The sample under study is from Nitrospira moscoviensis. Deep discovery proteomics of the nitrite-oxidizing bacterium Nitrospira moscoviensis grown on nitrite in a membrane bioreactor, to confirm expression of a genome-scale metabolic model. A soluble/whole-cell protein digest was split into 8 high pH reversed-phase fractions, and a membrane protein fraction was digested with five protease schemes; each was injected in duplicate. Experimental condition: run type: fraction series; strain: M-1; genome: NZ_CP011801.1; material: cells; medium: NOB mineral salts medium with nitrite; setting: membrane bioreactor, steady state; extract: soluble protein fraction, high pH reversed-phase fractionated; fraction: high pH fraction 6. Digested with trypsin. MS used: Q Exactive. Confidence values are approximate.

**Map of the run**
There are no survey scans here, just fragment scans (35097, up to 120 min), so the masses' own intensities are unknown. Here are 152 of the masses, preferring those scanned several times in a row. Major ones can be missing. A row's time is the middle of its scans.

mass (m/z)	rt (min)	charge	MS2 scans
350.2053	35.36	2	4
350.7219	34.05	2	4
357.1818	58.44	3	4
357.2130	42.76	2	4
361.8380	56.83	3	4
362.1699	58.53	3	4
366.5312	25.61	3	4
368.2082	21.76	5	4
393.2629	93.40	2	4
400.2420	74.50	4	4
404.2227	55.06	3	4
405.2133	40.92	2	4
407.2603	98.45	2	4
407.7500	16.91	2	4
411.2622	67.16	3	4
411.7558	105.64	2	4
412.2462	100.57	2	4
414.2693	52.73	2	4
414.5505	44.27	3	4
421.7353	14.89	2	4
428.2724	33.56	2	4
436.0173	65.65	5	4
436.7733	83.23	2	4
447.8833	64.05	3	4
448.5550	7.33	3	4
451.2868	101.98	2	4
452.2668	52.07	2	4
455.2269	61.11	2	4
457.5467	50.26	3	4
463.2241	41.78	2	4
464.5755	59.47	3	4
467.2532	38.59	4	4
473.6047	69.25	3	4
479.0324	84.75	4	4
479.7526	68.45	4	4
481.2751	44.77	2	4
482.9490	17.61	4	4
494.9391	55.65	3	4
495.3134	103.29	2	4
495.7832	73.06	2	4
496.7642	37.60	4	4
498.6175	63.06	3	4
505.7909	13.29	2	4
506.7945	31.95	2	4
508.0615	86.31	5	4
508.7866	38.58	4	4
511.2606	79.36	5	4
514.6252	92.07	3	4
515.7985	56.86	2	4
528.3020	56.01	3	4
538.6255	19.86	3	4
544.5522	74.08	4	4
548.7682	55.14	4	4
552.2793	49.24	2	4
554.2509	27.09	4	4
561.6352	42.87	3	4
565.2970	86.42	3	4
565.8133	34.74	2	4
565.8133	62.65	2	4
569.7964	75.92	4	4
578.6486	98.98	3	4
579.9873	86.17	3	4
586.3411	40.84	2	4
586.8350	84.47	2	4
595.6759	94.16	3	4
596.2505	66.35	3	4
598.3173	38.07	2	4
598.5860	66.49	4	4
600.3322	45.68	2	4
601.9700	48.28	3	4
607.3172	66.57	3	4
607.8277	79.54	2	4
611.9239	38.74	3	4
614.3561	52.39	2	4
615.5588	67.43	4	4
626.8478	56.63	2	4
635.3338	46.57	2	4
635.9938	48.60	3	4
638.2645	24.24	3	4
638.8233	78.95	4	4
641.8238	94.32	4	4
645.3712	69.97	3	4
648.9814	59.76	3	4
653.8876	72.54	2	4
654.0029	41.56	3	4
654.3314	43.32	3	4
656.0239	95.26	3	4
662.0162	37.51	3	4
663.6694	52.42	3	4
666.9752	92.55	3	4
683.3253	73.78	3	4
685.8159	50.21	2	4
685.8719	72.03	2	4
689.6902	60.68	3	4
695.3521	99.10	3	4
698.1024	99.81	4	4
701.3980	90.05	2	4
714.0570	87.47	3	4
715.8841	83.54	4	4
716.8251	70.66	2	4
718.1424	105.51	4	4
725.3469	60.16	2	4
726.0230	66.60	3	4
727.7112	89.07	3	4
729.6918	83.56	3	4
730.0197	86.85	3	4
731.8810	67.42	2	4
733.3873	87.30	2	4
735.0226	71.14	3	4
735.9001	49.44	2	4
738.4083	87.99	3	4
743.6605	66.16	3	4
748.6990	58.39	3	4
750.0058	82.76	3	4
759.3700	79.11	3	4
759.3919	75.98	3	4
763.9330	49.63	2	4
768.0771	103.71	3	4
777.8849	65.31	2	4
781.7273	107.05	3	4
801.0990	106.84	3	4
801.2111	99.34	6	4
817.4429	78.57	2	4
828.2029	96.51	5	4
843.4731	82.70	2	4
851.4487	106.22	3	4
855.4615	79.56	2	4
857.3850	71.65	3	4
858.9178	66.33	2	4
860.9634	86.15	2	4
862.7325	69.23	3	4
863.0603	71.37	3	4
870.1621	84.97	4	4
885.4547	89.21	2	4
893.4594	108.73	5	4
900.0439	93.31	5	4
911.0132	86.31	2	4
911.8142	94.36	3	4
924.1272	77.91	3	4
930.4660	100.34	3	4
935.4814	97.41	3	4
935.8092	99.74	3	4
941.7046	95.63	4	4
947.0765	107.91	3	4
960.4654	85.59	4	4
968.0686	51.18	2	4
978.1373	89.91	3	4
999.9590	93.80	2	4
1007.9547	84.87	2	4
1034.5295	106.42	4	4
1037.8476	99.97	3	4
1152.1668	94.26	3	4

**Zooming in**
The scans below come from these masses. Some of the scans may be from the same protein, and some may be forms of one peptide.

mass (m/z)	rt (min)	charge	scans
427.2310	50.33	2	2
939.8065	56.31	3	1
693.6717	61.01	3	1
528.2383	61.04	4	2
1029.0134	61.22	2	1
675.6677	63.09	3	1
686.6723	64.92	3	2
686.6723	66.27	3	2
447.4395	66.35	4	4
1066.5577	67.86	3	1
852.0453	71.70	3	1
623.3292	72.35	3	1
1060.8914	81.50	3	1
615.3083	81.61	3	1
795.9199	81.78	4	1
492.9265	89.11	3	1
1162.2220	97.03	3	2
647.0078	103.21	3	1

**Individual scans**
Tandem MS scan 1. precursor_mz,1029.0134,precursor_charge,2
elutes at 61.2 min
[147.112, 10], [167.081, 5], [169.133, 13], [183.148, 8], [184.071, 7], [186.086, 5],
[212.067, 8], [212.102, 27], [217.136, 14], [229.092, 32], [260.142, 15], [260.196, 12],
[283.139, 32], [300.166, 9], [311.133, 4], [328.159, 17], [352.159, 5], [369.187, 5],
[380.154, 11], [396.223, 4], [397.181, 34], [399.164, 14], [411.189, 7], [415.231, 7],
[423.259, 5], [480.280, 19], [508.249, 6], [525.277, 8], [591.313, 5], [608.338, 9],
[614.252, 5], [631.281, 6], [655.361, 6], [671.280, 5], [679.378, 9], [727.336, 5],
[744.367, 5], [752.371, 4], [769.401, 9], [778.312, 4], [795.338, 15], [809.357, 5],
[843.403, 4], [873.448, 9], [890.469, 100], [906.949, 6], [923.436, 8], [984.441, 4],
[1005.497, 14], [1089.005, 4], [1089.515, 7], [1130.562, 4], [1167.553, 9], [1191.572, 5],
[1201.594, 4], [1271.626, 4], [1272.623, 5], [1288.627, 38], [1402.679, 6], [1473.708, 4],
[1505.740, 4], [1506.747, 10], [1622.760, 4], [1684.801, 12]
Ranking:
* LMKPNANPWDPNAQGYLK | 99%
Identified fragments: 147.112 = y1 | 186.086 = int. NA | 212.102 = int. PN | 217.136 = a2 | 260.142 = int. MK | 260.196 = y2 | 283.139 = int. PNA | 397.181 = int. PNAN | 399.164 = int. PWD | 423.259 = y3 | 480.280 = y4 | 591.313 = y5-NH3 | 608.338 = y5 | 631.281 = int. PNAQGY | 655.361 = b6 | 679.378 = y6 | 752.371 = b7-NH3 | 769.401 = b7 | 873.448 = y8-NH3 | 890.469 = y8 | 906.949 = y16++ | 1005.497 = y9 | 1167.553 = b10 | 1191.572 = y10 | 1288.627 = y11 | 1402.679 = y12 | 1473.708 = y13 | 1684.801 = y15

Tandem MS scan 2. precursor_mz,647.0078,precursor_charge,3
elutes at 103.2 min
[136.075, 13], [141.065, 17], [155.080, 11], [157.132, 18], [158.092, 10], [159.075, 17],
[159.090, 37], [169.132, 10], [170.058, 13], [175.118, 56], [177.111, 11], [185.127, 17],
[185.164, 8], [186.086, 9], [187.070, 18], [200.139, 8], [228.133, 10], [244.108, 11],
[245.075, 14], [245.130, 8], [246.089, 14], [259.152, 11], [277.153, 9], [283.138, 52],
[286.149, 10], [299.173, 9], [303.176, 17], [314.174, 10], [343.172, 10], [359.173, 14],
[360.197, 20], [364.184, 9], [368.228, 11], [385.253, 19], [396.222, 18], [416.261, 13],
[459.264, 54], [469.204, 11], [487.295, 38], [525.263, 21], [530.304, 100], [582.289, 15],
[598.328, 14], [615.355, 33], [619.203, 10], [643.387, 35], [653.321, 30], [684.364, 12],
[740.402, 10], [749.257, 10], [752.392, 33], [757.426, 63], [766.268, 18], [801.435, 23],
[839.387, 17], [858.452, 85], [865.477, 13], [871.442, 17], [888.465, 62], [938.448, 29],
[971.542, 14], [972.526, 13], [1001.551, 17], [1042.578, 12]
Ranking:
* ADPGQIEQVIMNLAVNAR | 90%
Identified fragments: 155.080 = int. PG | 157.132 = int. LA-CO | 158.092 = y1-NH3 | 159.075 = a2 | 175.118 = y1 | 185.127 = int. LA | 186.086 = int. GQ | 187.070 = b2 | 200.139 = int. QV-CO | 228.133 = int. QV | 245.130 = int. IM | 246.089 = int. MN | 283.138 = int. PGQ | 343.172 = y3-NH3 | 359.173 = int. IMN | 360.197 = y3 | 396.222 = int. PGQI | 459.264 = y4 | 469.204 = b5 | 525.263 = int. PGQIE | 530.304 = y5 | 582.289 = b6 | 643.387 = y6 | 653.321 = int. PGQIEQ | 740.402 = y7-NH3 | 757.426 = y7 | 839.387 = b8 | 871.442 = y8-NH3 | 888.465 = y8 | 938.448 = b9 | 1001.551 = y9

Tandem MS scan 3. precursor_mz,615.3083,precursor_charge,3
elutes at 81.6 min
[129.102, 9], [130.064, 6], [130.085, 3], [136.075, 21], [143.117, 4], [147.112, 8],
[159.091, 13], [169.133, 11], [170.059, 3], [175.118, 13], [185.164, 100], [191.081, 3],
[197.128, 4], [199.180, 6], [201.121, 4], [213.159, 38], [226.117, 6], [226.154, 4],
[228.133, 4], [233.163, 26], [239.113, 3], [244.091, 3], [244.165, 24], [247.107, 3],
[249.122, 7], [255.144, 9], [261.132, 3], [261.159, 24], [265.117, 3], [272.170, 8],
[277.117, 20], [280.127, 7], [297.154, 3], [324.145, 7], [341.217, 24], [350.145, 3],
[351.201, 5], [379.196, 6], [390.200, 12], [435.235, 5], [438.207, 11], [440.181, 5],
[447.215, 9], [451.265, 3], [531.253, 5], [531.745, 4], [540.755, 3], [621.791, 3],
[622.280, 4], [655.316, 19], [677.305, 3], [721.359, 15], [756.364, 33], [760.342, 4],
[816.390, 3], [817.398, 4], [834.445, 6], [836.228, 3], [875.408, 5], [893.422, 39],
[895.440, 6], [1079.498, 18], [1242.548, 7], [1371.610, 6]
Ranking:
* VILFEYWHTGYYPR | 99%
Identified fragments: 136.075 = Imm-Y | 159.091 = Imm-W | 175.118 = y1 | 185.164 = a2 | 213.159 = b2 | 233.163 = int. LF-CO | 239.113 = int. HT | 249.122 = int. FE-CO | 255.144 = y2-NH3 | 261.159 = int. LF | 272.170 = y2 | 277.117 = int. FE | 324.145 = int. WH | 390.200 = int. LFE | 435.235 = y3 | 438.207 = y7-H2O++ | 440.181 = int. FEY | 447.215 = y7++ | 531.253 = y8-H2O++ | 531.745 = y8-NH3++ | 621.791 = y9++ | 655.316 = y5 | 677.305 = y10-H2O++ | 756.364 = y6 | 816.390 = y12++ | 875.408 = y7-H2O | 893.422 = y7 | 1079.498 = y8 | 1371.610 = y10

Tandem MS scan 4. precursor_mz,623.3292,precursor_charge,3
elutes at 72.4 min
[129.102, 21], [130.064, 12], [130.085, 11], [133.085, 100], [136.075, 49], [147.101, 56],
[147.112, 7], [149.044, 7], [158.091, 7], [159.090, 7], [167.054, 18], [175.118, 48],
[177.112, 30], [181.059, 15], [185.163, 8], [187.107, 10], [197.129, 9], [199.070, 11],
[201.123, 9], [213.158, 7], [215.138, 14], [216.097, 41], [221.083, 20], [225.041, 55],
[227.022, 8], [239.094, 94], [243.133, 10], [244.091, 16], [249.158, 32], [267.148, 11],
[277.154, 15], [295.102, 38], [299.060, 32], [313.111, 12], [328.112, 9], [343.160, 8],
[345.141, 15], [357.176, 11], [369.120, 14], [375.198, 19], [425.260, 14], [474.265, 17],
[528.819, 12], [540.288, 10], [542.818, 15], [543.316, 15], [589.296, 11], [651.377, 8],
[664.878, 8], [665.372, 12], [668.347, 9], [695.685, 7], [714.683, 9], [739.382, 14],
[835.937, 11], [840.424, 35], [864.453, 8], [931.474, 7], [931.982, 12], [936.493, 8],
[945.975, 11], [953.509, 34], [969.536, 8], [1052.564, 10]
Ranking:
* SQEILDQVLTAQDHLR via the M+2 peak | 99%
Identified fragments: 158.091 = y1-NH3 | 175.118 = y1 | 199.070 = b2-NH3 | 216.097 = b2 | 328.112 = b3-NH3 | 343.160 = int. DQV | 345.141 = b3 | 357.176 = int. LDQ | 425.260 = y3 | 540.288 = y4 | 668.347 = y5 | 739.382 = y6 | 840.424 = y7 | 936.493 = y8-NH3 | 953.509 = y8 | 1052.564 = y9

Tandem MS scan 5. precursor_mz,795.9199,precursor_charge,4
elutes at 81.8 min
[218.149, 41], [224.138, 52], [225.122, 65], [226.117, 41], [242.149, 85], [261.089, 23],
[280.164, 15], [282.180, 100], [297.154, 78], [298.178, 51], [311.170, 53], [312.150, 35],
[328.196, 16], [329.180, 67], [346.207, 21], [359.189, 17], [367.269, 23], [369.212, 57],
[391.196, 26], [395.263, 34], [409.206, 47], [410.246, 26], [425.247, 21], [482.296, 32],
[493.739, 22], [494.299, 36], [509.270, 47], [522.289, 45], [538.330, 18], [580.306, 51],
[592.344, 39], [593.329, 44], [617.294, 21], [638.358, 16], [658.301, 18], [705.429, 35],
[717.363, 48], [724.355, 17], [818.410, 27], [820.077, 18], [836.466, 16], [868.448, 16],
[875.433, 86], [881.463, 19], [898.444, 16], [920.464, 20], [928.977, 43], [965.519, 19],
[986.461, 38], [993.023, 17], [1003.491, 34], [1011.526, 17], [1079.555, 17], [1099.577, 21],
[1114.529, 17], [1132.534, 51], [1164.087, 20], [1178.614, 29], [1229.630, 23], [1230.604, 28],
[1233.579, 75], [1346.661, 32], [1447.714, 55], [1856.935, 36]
Ranking:
* QLSPLALMEGGVKPQAITLTEQGTHAYQAK | 99%
Identified fragments: 218.149 = y2 | 224.138 = b2-H2O | 225.122 = b2-NH3 | 226.117 = int. PQ | 242.149 = b2 | 261.089 = int. ME | 282.180 = int. PLA | 297.154 = int. PQA | 311.170 = b3-H2O | 312.150 = b3-NH3 | 328.196 = y3-H2O | 329.180 = b3 | 346.207 = y3 | 359.189 = y6++ | 369.212 = int. SPLA | 395.263 = int. PLAL | 409.206 = b4-NH3 | 425.247 = int. KPQA | 493.739 = y9-NH3++ | 509.270 = y4 | 522.289 = b5-NH3 | 580.306 = y5 | 592.344 = b6-H2O | 593.329 = b6-NH3 | 617.294 = y11++ | 705.429 = b7-H2O | 717.363 = y6 | 724.355 = y13++ | 818.410 = y7 | 820.077 = y23+++ | 836.466 = b8-H2O | 875.433 = y8 | 881.463 = y25+++ | 920.464 = y17-NH3++ | 928.977 = y17++ | 965.519 = b9-H2O | 986.461 = y9-NH3 | 993.023 = y18++ | 1003.491 = y9 | 1079.555 = b11-H2O | 1099.577 = y21++ | 1114.529 = y10-H2O | 1132.534 = y10 | 1164.087 = y22++ | 1178.614 = b12-H2O | 1229.630 = y23++ | 1233.579 = y11 | 1346.661 = y12 | 1447.714 = y13 | 1856.935 = y17

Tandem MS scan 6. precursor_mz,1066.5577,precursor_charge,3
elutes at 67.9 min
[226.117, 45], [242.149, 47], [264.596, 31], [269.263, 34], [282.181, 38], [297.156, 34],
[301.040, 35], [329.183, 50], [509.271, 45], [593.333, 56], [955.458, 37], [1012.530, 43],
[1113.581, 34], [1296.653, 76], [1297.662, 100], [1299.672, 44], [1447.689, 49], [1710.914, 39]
Ranking:
* QLSPLALM[+15.9949]EGGVKPQAITLTEQGTHAYQAK via the M+1 peak | 60%
Identified fragments: 242.149 = b2 | 282.181 = int. PLA | 297.156 = int. PQA | 329.183 = b3 | 509.271 = y4 | 593.333 = b6-NH3 | 1113.581 = b11 | 1447.689 = y13

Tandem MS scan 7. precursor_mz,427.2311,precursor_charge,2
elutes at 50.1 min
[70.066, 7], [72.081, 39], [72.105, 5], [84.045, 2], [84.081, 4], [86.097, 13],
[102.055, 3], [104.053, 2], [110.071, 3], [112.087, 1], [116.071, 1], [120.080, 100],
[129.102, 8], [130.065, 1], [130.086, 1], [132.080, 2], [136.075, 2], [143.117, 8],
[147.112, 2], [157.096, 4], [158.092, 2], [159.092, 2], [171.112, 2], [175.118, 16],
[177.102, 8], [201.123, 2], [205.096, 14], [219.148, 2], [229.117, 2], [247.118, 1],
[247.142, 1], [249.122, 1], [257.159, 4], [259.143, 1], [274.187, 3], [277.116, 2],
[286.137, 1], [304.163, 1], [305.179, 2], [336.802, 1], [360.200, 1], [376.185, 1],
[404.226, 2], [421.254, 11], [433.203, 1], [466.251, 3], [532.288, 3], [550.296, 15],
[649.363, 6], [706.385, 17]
Ranking:
* FGVEFVR | 99%
Identified fragments: 72.081 = Imm-V | 84.045 = Imm-E-H2O | 102.055 = Imm-E | 112.087 = Imm-R-NH3 | 120.080 = Imm-F | 129.102 = int. GV-CO | 157.096 = int. GV | 158.092 = y1-NH3 | 175.118 = y1 | 177.102 = a2 | 201.123 = int. VE-CO | 205.096 = b2 | 219.148 = int. FV-CO | 229.117 = int. VE | 247.142 = int. FV | 249.122 = int. EF-CO | 257.159 = y2-NH3 | 274.187 = y2 | 277.116 = int. EF | 286.137 = int. GVE | 304.163 = b3 | 376.185 = int. VEF | 404.226 = y3-NH3 | 421.254 = y3 | 433.203 = b4 | 532.288 = y4-H2O | 550.296 = y4 | 649.363 = y5 | 706.385 = y6

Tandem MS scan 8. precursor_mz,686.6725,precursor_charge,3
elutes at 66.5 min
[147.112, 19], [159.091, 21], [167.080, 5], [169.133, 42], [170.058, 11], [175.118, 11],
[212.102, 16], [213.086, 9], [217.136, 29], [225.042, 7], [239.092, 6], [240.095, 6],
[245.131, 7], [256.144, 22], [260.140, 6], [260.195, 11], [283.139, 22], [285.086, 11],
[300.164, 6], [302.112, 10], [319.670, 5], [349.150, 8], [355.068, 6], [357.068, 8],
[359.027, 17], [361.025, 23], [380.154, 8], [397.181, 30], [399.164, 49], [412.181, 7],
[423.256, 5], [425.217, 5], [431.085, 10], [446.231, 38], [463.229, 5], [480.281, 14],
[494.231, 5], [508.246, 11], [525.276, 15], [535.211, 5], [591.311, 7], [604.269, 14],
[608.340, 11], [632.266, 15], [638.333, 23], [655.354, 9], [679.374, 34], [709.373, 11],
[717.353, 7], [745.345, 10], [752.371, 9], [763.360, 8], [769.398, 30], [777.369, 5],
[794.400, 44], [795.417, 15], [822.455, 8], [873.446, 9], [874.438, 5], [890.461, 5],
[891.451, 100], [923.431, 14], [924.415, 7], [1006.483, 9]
Compared with scan 1, the neutral mass is about 0.98 Da heavier. Recurring here: scan 1's b6, b7, y1, y2, y3, y4, y5 and y6. Moved by the same mass: that scan's y8 to 891.451, y9 to 1006.483.
Ranking:
* LMKPNANPWDPN[+0.9840]AQGYLK | 98%
Identified fragments: 147.112 = y1 | 159.091 = Imm-W | 212.102 = int. PN | 213.086 = int. DP | 217.136 = a2 | 245.131 = b2 | 260.140 = int. MK | 260.195 = y2 | 283.139 = int. PNA | 302.112 = int. WD | 319.670 = b6-NH3++ | 349.150 = int. QGY | 397.181 = int. PNAN | 399.164 = int. PWD | 412.181 = int. PN[+0.9840]AQ | 423.256 = y3 | 425.217 = b8-NH3++ | 446.231 = y8++ | 480.281 = y4 | 494.231 = int. PNANP | 591.311 = y5-NH3 | 608.340 = y5 | 632.266 = int. PN[+0.9840]AQGY | 638.333 = b6-NH3 | 655.354 = b6 | 679.374 = y6 | 752.371 = b7-NH3 | 769.398 = b7 | 777.369 = y7-NH3 | 794.400 = y7 | 891.451 = y8 | 1006.483 = y9

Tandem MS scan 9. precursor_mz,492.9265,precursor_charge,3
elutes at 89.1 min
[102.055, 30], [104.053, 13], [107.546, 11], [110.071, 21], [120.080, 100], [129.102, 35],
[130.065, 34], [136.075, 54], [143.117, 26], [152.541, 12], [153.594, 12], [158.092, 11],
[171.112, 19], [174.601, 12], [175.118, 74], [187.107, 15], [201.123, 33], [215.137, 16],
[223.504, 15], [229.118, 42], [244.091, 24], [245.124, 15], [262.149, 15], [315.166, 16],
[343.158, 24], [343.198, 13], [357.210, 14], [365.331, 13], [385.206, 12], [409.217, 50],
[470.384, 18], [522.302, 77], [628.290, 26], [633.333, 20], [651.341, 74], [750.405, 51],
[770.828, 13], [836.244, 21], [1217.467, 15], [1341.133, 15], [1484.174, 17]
Ranking:
* VAGDVEGVVELFSR | 99%
Identified fragments: 102.055 = Imm-E | 120.080 = Imm-F | 143.117 = a2 | 158.092 = y1-NH3 | 171.112 = b2 | 175.118 = y1 | 201.123 = int. VE-CO | 229.118 = int. VE | 244.091 = int. AGD | 245.124 = y2-NH3 | 262.149 = y2 | 315.166 = a4 | 343.158 = b4 | 385.206 = int. VEGV | 409.217 = y3 | 522.302 = y4 | 628.290 = b7 | 633.333 = y5-H2O | 651.341 = y5 | 750.405 = y6

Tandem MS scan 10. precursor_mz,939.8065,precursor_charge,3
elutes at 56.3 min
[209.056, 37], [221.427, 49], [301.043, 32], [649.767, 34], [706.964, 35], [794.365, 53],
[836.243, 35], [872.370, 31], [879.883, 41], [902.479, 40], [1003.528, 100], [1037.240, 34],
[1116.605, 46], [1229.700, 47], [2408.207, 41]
Ranking:
* LAAGGHEIASHGYGHELITAQGPQVFR via the M+1 peak | 60%
Identified fragments: 794.365 = b16++ | 902.479 = y8 | 1003.528 = y9 | 1116.605 = y10 | 1229.700 = y11

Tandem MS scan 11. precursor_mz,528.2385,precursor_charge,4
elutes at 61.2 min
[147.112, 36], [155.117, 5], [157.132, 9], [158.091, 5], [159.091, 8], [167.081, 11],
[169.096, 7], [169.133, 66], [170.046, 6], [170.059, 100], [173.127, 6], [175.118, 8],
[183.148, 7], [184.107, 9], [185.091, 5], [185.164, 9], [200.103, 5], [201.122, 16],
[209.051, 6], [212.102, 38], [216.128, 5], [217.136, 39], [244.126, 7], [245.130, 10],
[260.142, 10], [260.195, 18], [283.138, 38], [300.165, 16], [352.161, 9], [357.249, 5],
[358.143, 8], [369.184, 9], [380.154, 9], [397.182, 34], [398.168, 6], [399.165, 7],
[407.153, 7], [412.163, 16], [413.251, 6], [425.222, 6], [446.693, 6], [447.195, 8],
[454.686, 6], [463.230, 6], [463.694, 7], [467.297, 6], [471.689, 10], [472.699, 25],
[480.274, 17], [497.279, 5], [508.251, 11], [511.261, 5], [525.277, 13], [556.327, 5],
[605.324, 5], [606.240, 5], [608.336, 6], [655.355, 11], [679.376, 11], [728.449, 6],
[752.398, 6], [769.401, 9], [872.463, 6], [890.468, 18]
Ranking: no confident match

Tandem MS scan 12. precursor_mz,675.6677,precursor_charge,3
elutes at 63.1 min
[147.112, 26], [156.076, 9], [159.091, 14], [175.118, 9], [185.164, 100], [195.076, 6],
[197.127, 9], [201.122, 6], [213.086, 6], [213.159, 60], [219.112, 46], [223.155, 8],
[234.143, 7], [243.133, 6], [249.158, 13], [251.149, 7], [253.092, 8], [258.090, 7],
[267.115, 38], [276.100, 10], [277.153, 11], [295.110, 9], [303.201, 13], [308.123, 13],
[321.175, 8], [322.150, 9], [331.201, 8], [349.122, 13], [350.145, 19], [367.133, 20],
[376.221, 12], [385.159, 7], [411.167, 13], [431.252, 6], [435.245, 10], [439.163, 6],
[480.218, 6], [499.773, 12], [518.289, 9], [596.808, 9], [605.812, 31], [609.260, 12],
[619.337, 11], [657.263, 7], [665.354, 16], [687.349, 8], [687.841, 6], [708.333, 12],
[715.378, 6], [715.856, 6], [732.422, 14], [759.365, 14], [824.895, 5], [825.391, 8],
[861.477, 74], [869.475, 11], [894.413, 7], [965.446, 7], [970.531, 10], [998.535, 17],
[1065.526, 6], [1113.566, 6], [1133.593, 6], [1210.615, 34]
Ranking:
* VLYMSGYPDHPVFSQGVK via the M+1 peak | 99%
Identified fragments: 147.112 = y1 | 185.164 = a2 | 197.127 = int. PV | 213.086 = int. PD | 213.159 = b2 | 249.158 = int. LY-CO | 253.092 = int. DH | 258.090 = int. MSG-H2O | 267.115 = int. YM-CO | 276.100 = int. MSG | 277.153 = int. LY | 295.110 = int. YM | 303.201 = y3 | 308.123 = int. SGY | 350.145 = int. PDH | 376.221 = b3 | 439.163 = int. YMSG | 499.773 = y9++ | 518.289 = y5 | 596.808 = y11-H2O++ | 605.812 = y11++ | 665.354 = y6 | 687.349 = y12++ | 715.856 = y13++ | 759.365 = y14++ | 824.895 = y15++ | 825.391 = y15++ isotope | 861.477 = y8 | 998.535 = y9 | 1113.566 = y10 | 1210.615 = y11

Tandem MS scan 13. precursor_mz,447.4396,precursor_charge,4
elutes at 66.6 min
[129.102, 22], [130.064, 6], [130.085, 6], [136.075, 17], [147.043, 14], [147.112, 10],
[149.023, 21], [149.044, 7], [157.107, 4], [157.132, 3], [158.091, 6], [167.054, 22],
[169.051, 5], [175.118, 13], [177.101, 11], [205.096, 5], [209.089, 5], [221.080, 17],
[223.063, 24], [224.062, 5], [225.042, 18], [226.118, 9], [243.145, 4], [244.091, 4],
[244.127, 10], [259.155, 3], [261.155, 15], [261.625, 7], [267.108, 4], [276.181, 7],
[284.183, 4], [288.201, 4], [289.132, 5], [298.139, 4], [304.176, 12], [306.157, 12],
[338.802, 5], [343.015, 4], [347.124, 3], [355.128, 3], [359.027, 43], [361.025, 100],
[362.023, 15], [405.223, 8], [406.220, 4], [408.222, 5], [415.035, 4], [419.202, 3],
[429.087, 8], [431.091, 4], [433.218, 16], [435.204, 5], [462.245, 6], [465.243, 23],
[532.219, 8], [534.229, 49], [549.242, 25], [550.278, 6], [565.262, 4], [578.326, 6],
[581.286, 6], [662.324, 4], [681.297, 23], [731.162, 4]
Ranking: unassigned
Part of the spectrum fits: RFDDFLNEMR [z=3] - 175.118 = y1 | 304.176 = b2 | 306.157 = y2 | 419.202 = b3 | 435.204 = y3 | 534.229 = b4 | 549.242 = y4 | 681.297 = b5

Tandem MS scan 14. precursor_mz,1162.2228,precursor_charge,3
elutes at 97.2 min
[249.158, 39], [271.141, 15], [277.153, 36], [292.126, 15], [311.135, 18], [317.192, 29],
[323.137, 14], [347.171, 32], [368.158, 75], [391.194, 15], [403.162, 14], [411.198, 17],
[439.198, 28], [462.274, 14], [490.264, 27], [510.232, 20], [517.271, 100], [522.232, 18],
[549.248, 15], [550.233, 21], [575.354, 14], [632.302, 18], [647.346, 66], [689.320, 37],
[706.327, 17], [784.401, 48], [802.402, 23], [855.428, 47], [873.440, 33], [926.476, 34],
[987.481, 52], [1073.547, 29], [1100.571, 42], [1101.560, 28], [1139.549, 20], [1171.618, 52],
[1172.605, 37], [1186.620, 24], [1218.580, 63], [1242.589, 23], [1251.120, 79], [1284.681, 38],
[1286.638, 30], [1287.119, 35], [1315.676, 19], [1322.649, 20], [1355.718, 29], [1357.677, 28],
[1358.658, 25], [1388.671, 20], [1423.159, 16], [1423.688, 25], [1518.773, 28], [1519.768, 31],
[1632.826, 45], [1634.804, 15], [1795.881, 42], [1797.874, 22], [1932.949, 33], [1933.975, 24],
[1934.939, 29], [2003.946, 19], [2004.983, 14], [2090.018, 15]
Ranking:
* GYFAQAMAAAPQSGQAHYNYALALNALGDAEAAR via the M+2 peak | 98%
Identified fragments: 271.141 = int. AQA | 311.135 = int. YF | 317.192 = y3 | 347.171 = int. FAQ | 368.158 = b3 | 411.198 = a4 | 439.198 = b4 | 510.232 = int. YFAQ | 517.271 = y5 | 549.248 = b5-H2O | 550.233 = b5-NH3 | 632.302 = y6 | 689.320 = y7 | 784.401 = y8-H2O | 802.402 = y8 | 855.428 = y9-H2O | 873.440 = y9 | 987.481 = y10 | 1100.571 = y11 | 1171.618 = y12 | 1242.589 = y24-NH3++ | 1251.120 = y24++ | 1284.681 = y13 | 1286.638 = y25++ | 1355.718 = y14 | 1357.677 = y27++ | 1388.671 = b27-H2O++ | 1518.773 = y15 | 1519.768 = y15 isotope | 1632.826 = y16 | 1795.881 = y17 | 1932.949 = y18

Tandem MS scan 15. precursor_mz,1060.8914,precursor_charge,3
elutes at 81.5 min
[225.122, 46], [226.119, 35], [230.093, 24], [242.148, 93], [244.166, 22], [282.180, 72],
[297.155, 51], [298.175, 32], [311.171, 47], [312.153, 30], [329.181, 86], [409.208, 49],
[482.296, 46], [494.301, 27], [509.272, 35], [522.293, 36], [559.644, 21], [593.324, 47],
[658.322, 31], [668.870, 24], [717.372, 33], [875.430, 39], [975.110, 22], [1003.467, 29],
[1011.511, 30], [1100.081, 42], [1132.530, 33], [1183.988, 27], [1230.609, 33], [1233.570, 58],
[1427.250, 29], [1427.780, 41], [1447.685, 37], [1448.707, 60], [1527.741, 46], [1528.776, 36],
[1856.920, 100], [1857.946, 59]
The same neutral mass as scan 5, at another charge and at about the same time. Recurring here: scan 5's b3, y4, y6, y8, y10, y11, y13 and y17.
Ranking:
* QLSPLALMEGGVKPQAITLTEQGTHAYQAK | 90%
Identified fragments: 225.122 = b2-NH3 | 226.119 = int. PQ | 242.148 = b2 | 282.180 = int. PLA | 297.155 = int. PQA | 298.175 = int. LSP | 311.171 = b3-H2O | 312.153 = b3-NH3 | 329.181 = b3 | 409.208 = b4-NH3 | 509.272 = y4 | 522.293 = b5-NH3 | 593.324 = b6-NH3 | 717.372 = y6 | 875.430 = y8 | 1132.530 = y10 | 1233.570 = y11 | 1447.685 = y13 | 1856.920 = y17

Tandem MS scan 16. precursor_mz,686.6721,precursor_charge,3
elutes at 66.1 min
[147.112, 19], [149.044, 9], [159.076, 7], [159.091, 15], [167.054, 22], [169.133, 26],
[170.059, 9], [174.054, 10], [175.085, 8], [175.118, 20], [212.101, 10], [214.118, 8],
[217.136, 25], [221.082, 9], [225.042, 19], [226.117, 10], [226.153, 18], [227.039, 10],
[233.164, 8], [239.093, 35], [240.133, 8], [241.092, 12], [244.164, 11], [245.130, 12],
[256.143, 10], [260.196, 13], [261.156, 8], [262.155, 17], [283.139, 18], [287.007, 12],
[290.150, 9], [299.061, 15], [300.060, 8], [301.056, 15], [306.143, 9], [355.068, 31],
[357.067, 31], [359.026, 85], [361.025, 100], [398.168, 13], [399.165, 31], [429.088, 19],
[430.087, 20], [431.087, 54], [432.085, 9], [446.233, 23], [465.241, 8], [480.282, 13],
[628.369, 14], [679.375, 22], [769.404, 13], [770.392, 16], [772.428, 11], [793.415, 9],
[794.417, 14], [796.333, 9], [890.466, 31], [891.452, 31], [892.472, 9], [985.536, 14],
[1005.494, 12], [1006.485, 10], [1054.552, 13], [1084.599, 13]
Same precursor as scan 8 and at about the same time. Recurring here: scan 8's y1, y2, y4, y6, y7, y8, y8++ and y9.
Ranking:
* LMKPNANPWDPN[+0.9840]AQGYLK | 80%
* LMKPNAN[+0.9840]PWDPNAQGYLK | 5%
Identified fragments (best match): 147.112 = y1 | 159.091 = Imm-W | 217.136 = a2 | 245.130 = b2 | 260.196 = y2 | 446.233 = y8++ | 480.282 = y4 | 679.375 = y6 | 769.404 = b7 | 794.417 = y7 | 891.452 = y8 | 1006.485 = y9

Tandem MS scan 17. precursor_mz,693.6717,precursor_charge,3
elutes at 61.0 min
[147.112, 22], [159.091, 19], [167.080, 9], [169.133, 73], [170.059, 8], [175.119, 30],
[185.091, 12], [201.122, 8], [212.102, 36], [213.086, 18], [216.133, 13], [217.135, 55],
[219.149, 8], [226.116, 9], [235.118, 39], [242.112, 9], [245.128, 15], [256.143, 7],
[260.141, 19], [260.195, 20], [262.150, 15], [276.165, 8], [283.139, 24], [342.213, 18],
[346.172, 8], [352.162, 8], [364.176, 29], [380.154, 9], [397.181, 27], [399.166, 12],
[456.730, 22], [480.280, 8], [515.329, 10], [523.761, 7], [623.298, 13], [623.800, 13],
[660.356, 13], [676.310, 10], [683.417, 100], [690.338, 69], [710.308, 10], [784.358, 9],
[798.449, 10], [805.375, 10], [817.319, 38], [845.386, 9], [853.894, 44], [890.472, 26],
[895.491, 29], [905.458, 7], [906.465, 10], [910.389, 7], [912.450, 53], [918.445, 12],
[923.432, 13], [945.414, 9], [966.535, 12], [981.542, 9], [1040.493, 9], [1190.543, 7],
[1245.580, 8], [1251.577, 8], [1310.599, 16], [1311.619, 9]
Ranking:
* LMKPNANPWDPNAQGYLK plus a sodium ion in place of a proton (+21.982 Da), site not determined | 40%
Identified fragments: 147.112 = y1 | 159.091 = Imm-W | 217.135 = a2 | 245.128 = b2 | 260.195 = y2 | 480.280 = y4 | 805.375 = y14++ | 845.386 = y15-NH3++ | 853.894 = y15++ | 890.472 = y8 | 1310.599 = y11

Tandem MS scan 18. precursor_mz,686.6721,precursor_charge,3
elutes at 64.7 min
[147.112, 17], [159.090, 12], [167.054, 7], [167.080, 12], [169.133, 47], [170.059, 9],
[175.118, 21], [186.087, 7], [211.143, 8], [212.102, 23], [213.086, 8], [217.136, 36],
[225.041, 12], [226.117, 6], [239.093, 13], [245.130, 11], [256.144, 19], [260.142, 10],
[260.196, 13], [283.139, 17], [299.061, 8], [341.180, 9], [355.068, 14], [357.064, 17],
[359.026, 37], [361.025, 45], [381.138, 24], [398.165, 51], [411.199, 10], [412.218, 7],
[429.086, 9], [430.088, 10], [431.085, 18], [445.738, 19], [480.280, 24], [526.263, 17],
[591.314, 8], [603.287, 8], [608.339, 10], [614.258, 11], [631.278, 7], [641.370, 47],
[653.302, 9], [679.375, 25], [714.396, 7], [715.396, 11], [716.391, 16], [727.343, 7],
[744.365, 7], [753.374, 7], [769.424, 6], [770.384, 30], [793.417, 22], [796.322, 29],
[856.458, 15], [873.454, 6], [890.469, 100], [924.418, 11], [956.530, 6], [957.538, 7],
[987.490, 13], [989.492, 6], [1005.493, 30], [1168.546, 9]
The same precursor as scan 8, but 2 min earlier. A modification may sit on another residue here, which would move the fragments between the two sites. Recurring here: that scan's b2, y1, y2, y4, y5 and y6.
Ranking:
* LMKPNAN[+0.9840]PWDPNAQGYLK | 60%
* LMKPN[+0.9840]ANPWDPNAQGYLK | 40%
Identified fragments (best match): 147.112 = y1 | 159.090 = Imm-W | 217.136 = a2 | 245.130 = b2 | 260.196 = y2 | 283.139 = int. PNA | 398.165 = int. PNAN[+0.9840] | 411.199 = int. PNAQ | 445.738 = y8++ | 480.280 = y4 | 591.314 = y5-NH3 | 608.339 = y5 | 631.278 = int. PNAQGY | 679.375 = y6 | 770.384 = b7 | 793.417 = y7 | 890.469 = y8 | 987.490 = y9-H2O | 1005.493 = y9 | 1168.546 = b10

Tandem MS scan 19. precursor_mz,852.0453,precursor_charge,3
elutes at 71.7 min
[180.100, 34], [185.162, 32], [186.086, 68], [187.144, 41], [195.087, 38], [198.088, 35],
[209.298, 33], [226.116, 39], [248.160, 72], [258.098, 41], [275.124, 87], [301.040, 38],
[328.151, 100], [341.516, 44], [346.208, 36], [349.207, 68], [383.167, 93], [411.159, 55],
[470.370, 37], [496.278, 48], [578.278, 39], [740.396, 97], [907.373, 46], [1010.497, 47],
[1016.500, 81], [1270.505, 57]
Ranking:
* DTGHGMNEETQSHLFEPFFTTK via the M+1 peak | 90%
Identified fragments: 248.160 = y2 | 349.207 = y3 | 383.167 = a4 | 411.159 = b4 | 496.278 = y4 | 740.396 = y6 | 907.373 = b16++ | 1016.500 = y8

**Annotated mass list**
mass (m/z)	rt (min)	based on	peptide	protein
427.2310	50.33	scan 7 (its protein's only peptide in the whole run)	FGVEFVR	PilZ domain-containing protein (A0A0K2G9W6) (rests on one peptide)
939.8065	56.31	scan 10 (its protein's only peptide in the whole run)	LAAGGHEIASHGYGHELITAQGPQVFR via the M+1 peak (uncertain)	Putative Polysaccharide deacetylase (A0A0K2GFR6), if the peptide is right (rests on one peptide)
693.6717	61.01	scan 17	LMKPNANPWDPNAQGYLK with a sodium ion in place of a proton (+21.982 Da); the site is not settled (only a guess)	Putative monohem cytochrome c (A0A0K2GGE8), if the peptide is right
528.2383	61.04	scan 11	no label	-
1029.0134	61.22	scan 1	LMKPNANPWDPNAQGYLK	Putative monohem cytochrome c (A0A0K2GGE8)
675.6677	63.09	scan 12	VLYMSGYPDHPVFSQGVK via the M+1 peak	histidine kinase (A0A0K2GHM6)
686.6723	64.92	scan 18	LMKPNAN[+0.9840]PWDPNAQGYLK (site uncertain)	Putative monohem cytochrome c (A0A0K2GGE8)
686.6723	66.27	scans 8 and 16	LMKPNANPWDPN[+0.9840]AQGYLK	Putative monohem cytochrome c (A0A0K2GGE8)
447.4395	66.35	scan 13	no label	-
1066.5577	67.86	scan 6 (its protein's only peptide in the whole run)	QLSPLALM[+15.9949]EGGVKPQAITLTEQGTHAYQAK via the M+1 peak (uncertain)	Uncharacterized protein (A0A0K2GAA6), if the peptide is right (rests on one peptide)
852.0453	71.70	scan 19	DTGHGMNEETQSHLFEPFFTTK via the M+1 peak	histidine kinase (A0A0K2GHM6)
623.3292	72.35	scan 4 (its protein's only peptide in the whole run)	SQEILDQVLTAQDHLR via the M+2 peak	rlmN (rests on one peptide)
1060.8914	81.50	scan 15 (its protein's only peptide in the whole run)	QLSPLALMEGGVKPQAITLTEQGTHAYQAK	Uncharacterized protein (A0A0K2GAA6) (rests on one peptide)
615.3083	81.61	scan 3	VILFEYWHTGYYPR	Putative monohem cytochrome c (A0A0K2GGE8)
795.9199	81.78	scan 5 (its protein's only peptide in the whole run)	QLSPLALMEGGVKPQAITLTEQGTHAYQAK	Uncharacterized protein (A0A0K2GAA6) (rests on one peptide)
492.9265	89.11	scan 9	VAGDVEGVVELFSR	histidine kinase (A0A0K2GHM6)
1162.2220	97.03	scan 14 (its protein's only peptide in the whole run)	GYFAQAMAAAPQSGQAHYNYALALNALGDAEAAR via the M+2 peak	Uncharacterized protein (A0A0K2GAA6) (rests on one peptide)
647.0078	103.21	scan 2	ADPGQIEQVIMNLAVNAR	histidine kinase (A0A0K2GHM6)

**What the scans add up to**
- Scans 1, 3, 8, 16 and 18: 2 peptides of Putative monohem cytochrome c (NITMOv2_3641, A0A0K2GGE8). These scans cover residues 223-240 and 329-342 of its 345 residues. Scan 17 may belong here too.
- Scans 2, 9, 12 and 19: 4 peptides of histidine kinase (NITMOv2_4074, A0A0K2GHM6). These scans cover residues 600-613, 769-786, 827-848 and 988-1005 of its 1034 residues.
- Scans 5, 14 and 15: 2 peptides of Uncharacterized protein (NITMOv2_1456, A0A0K2GAA6). These scans cover residues 27-56 and 63-96 of its 147 residues. Scan 6 may belong here too.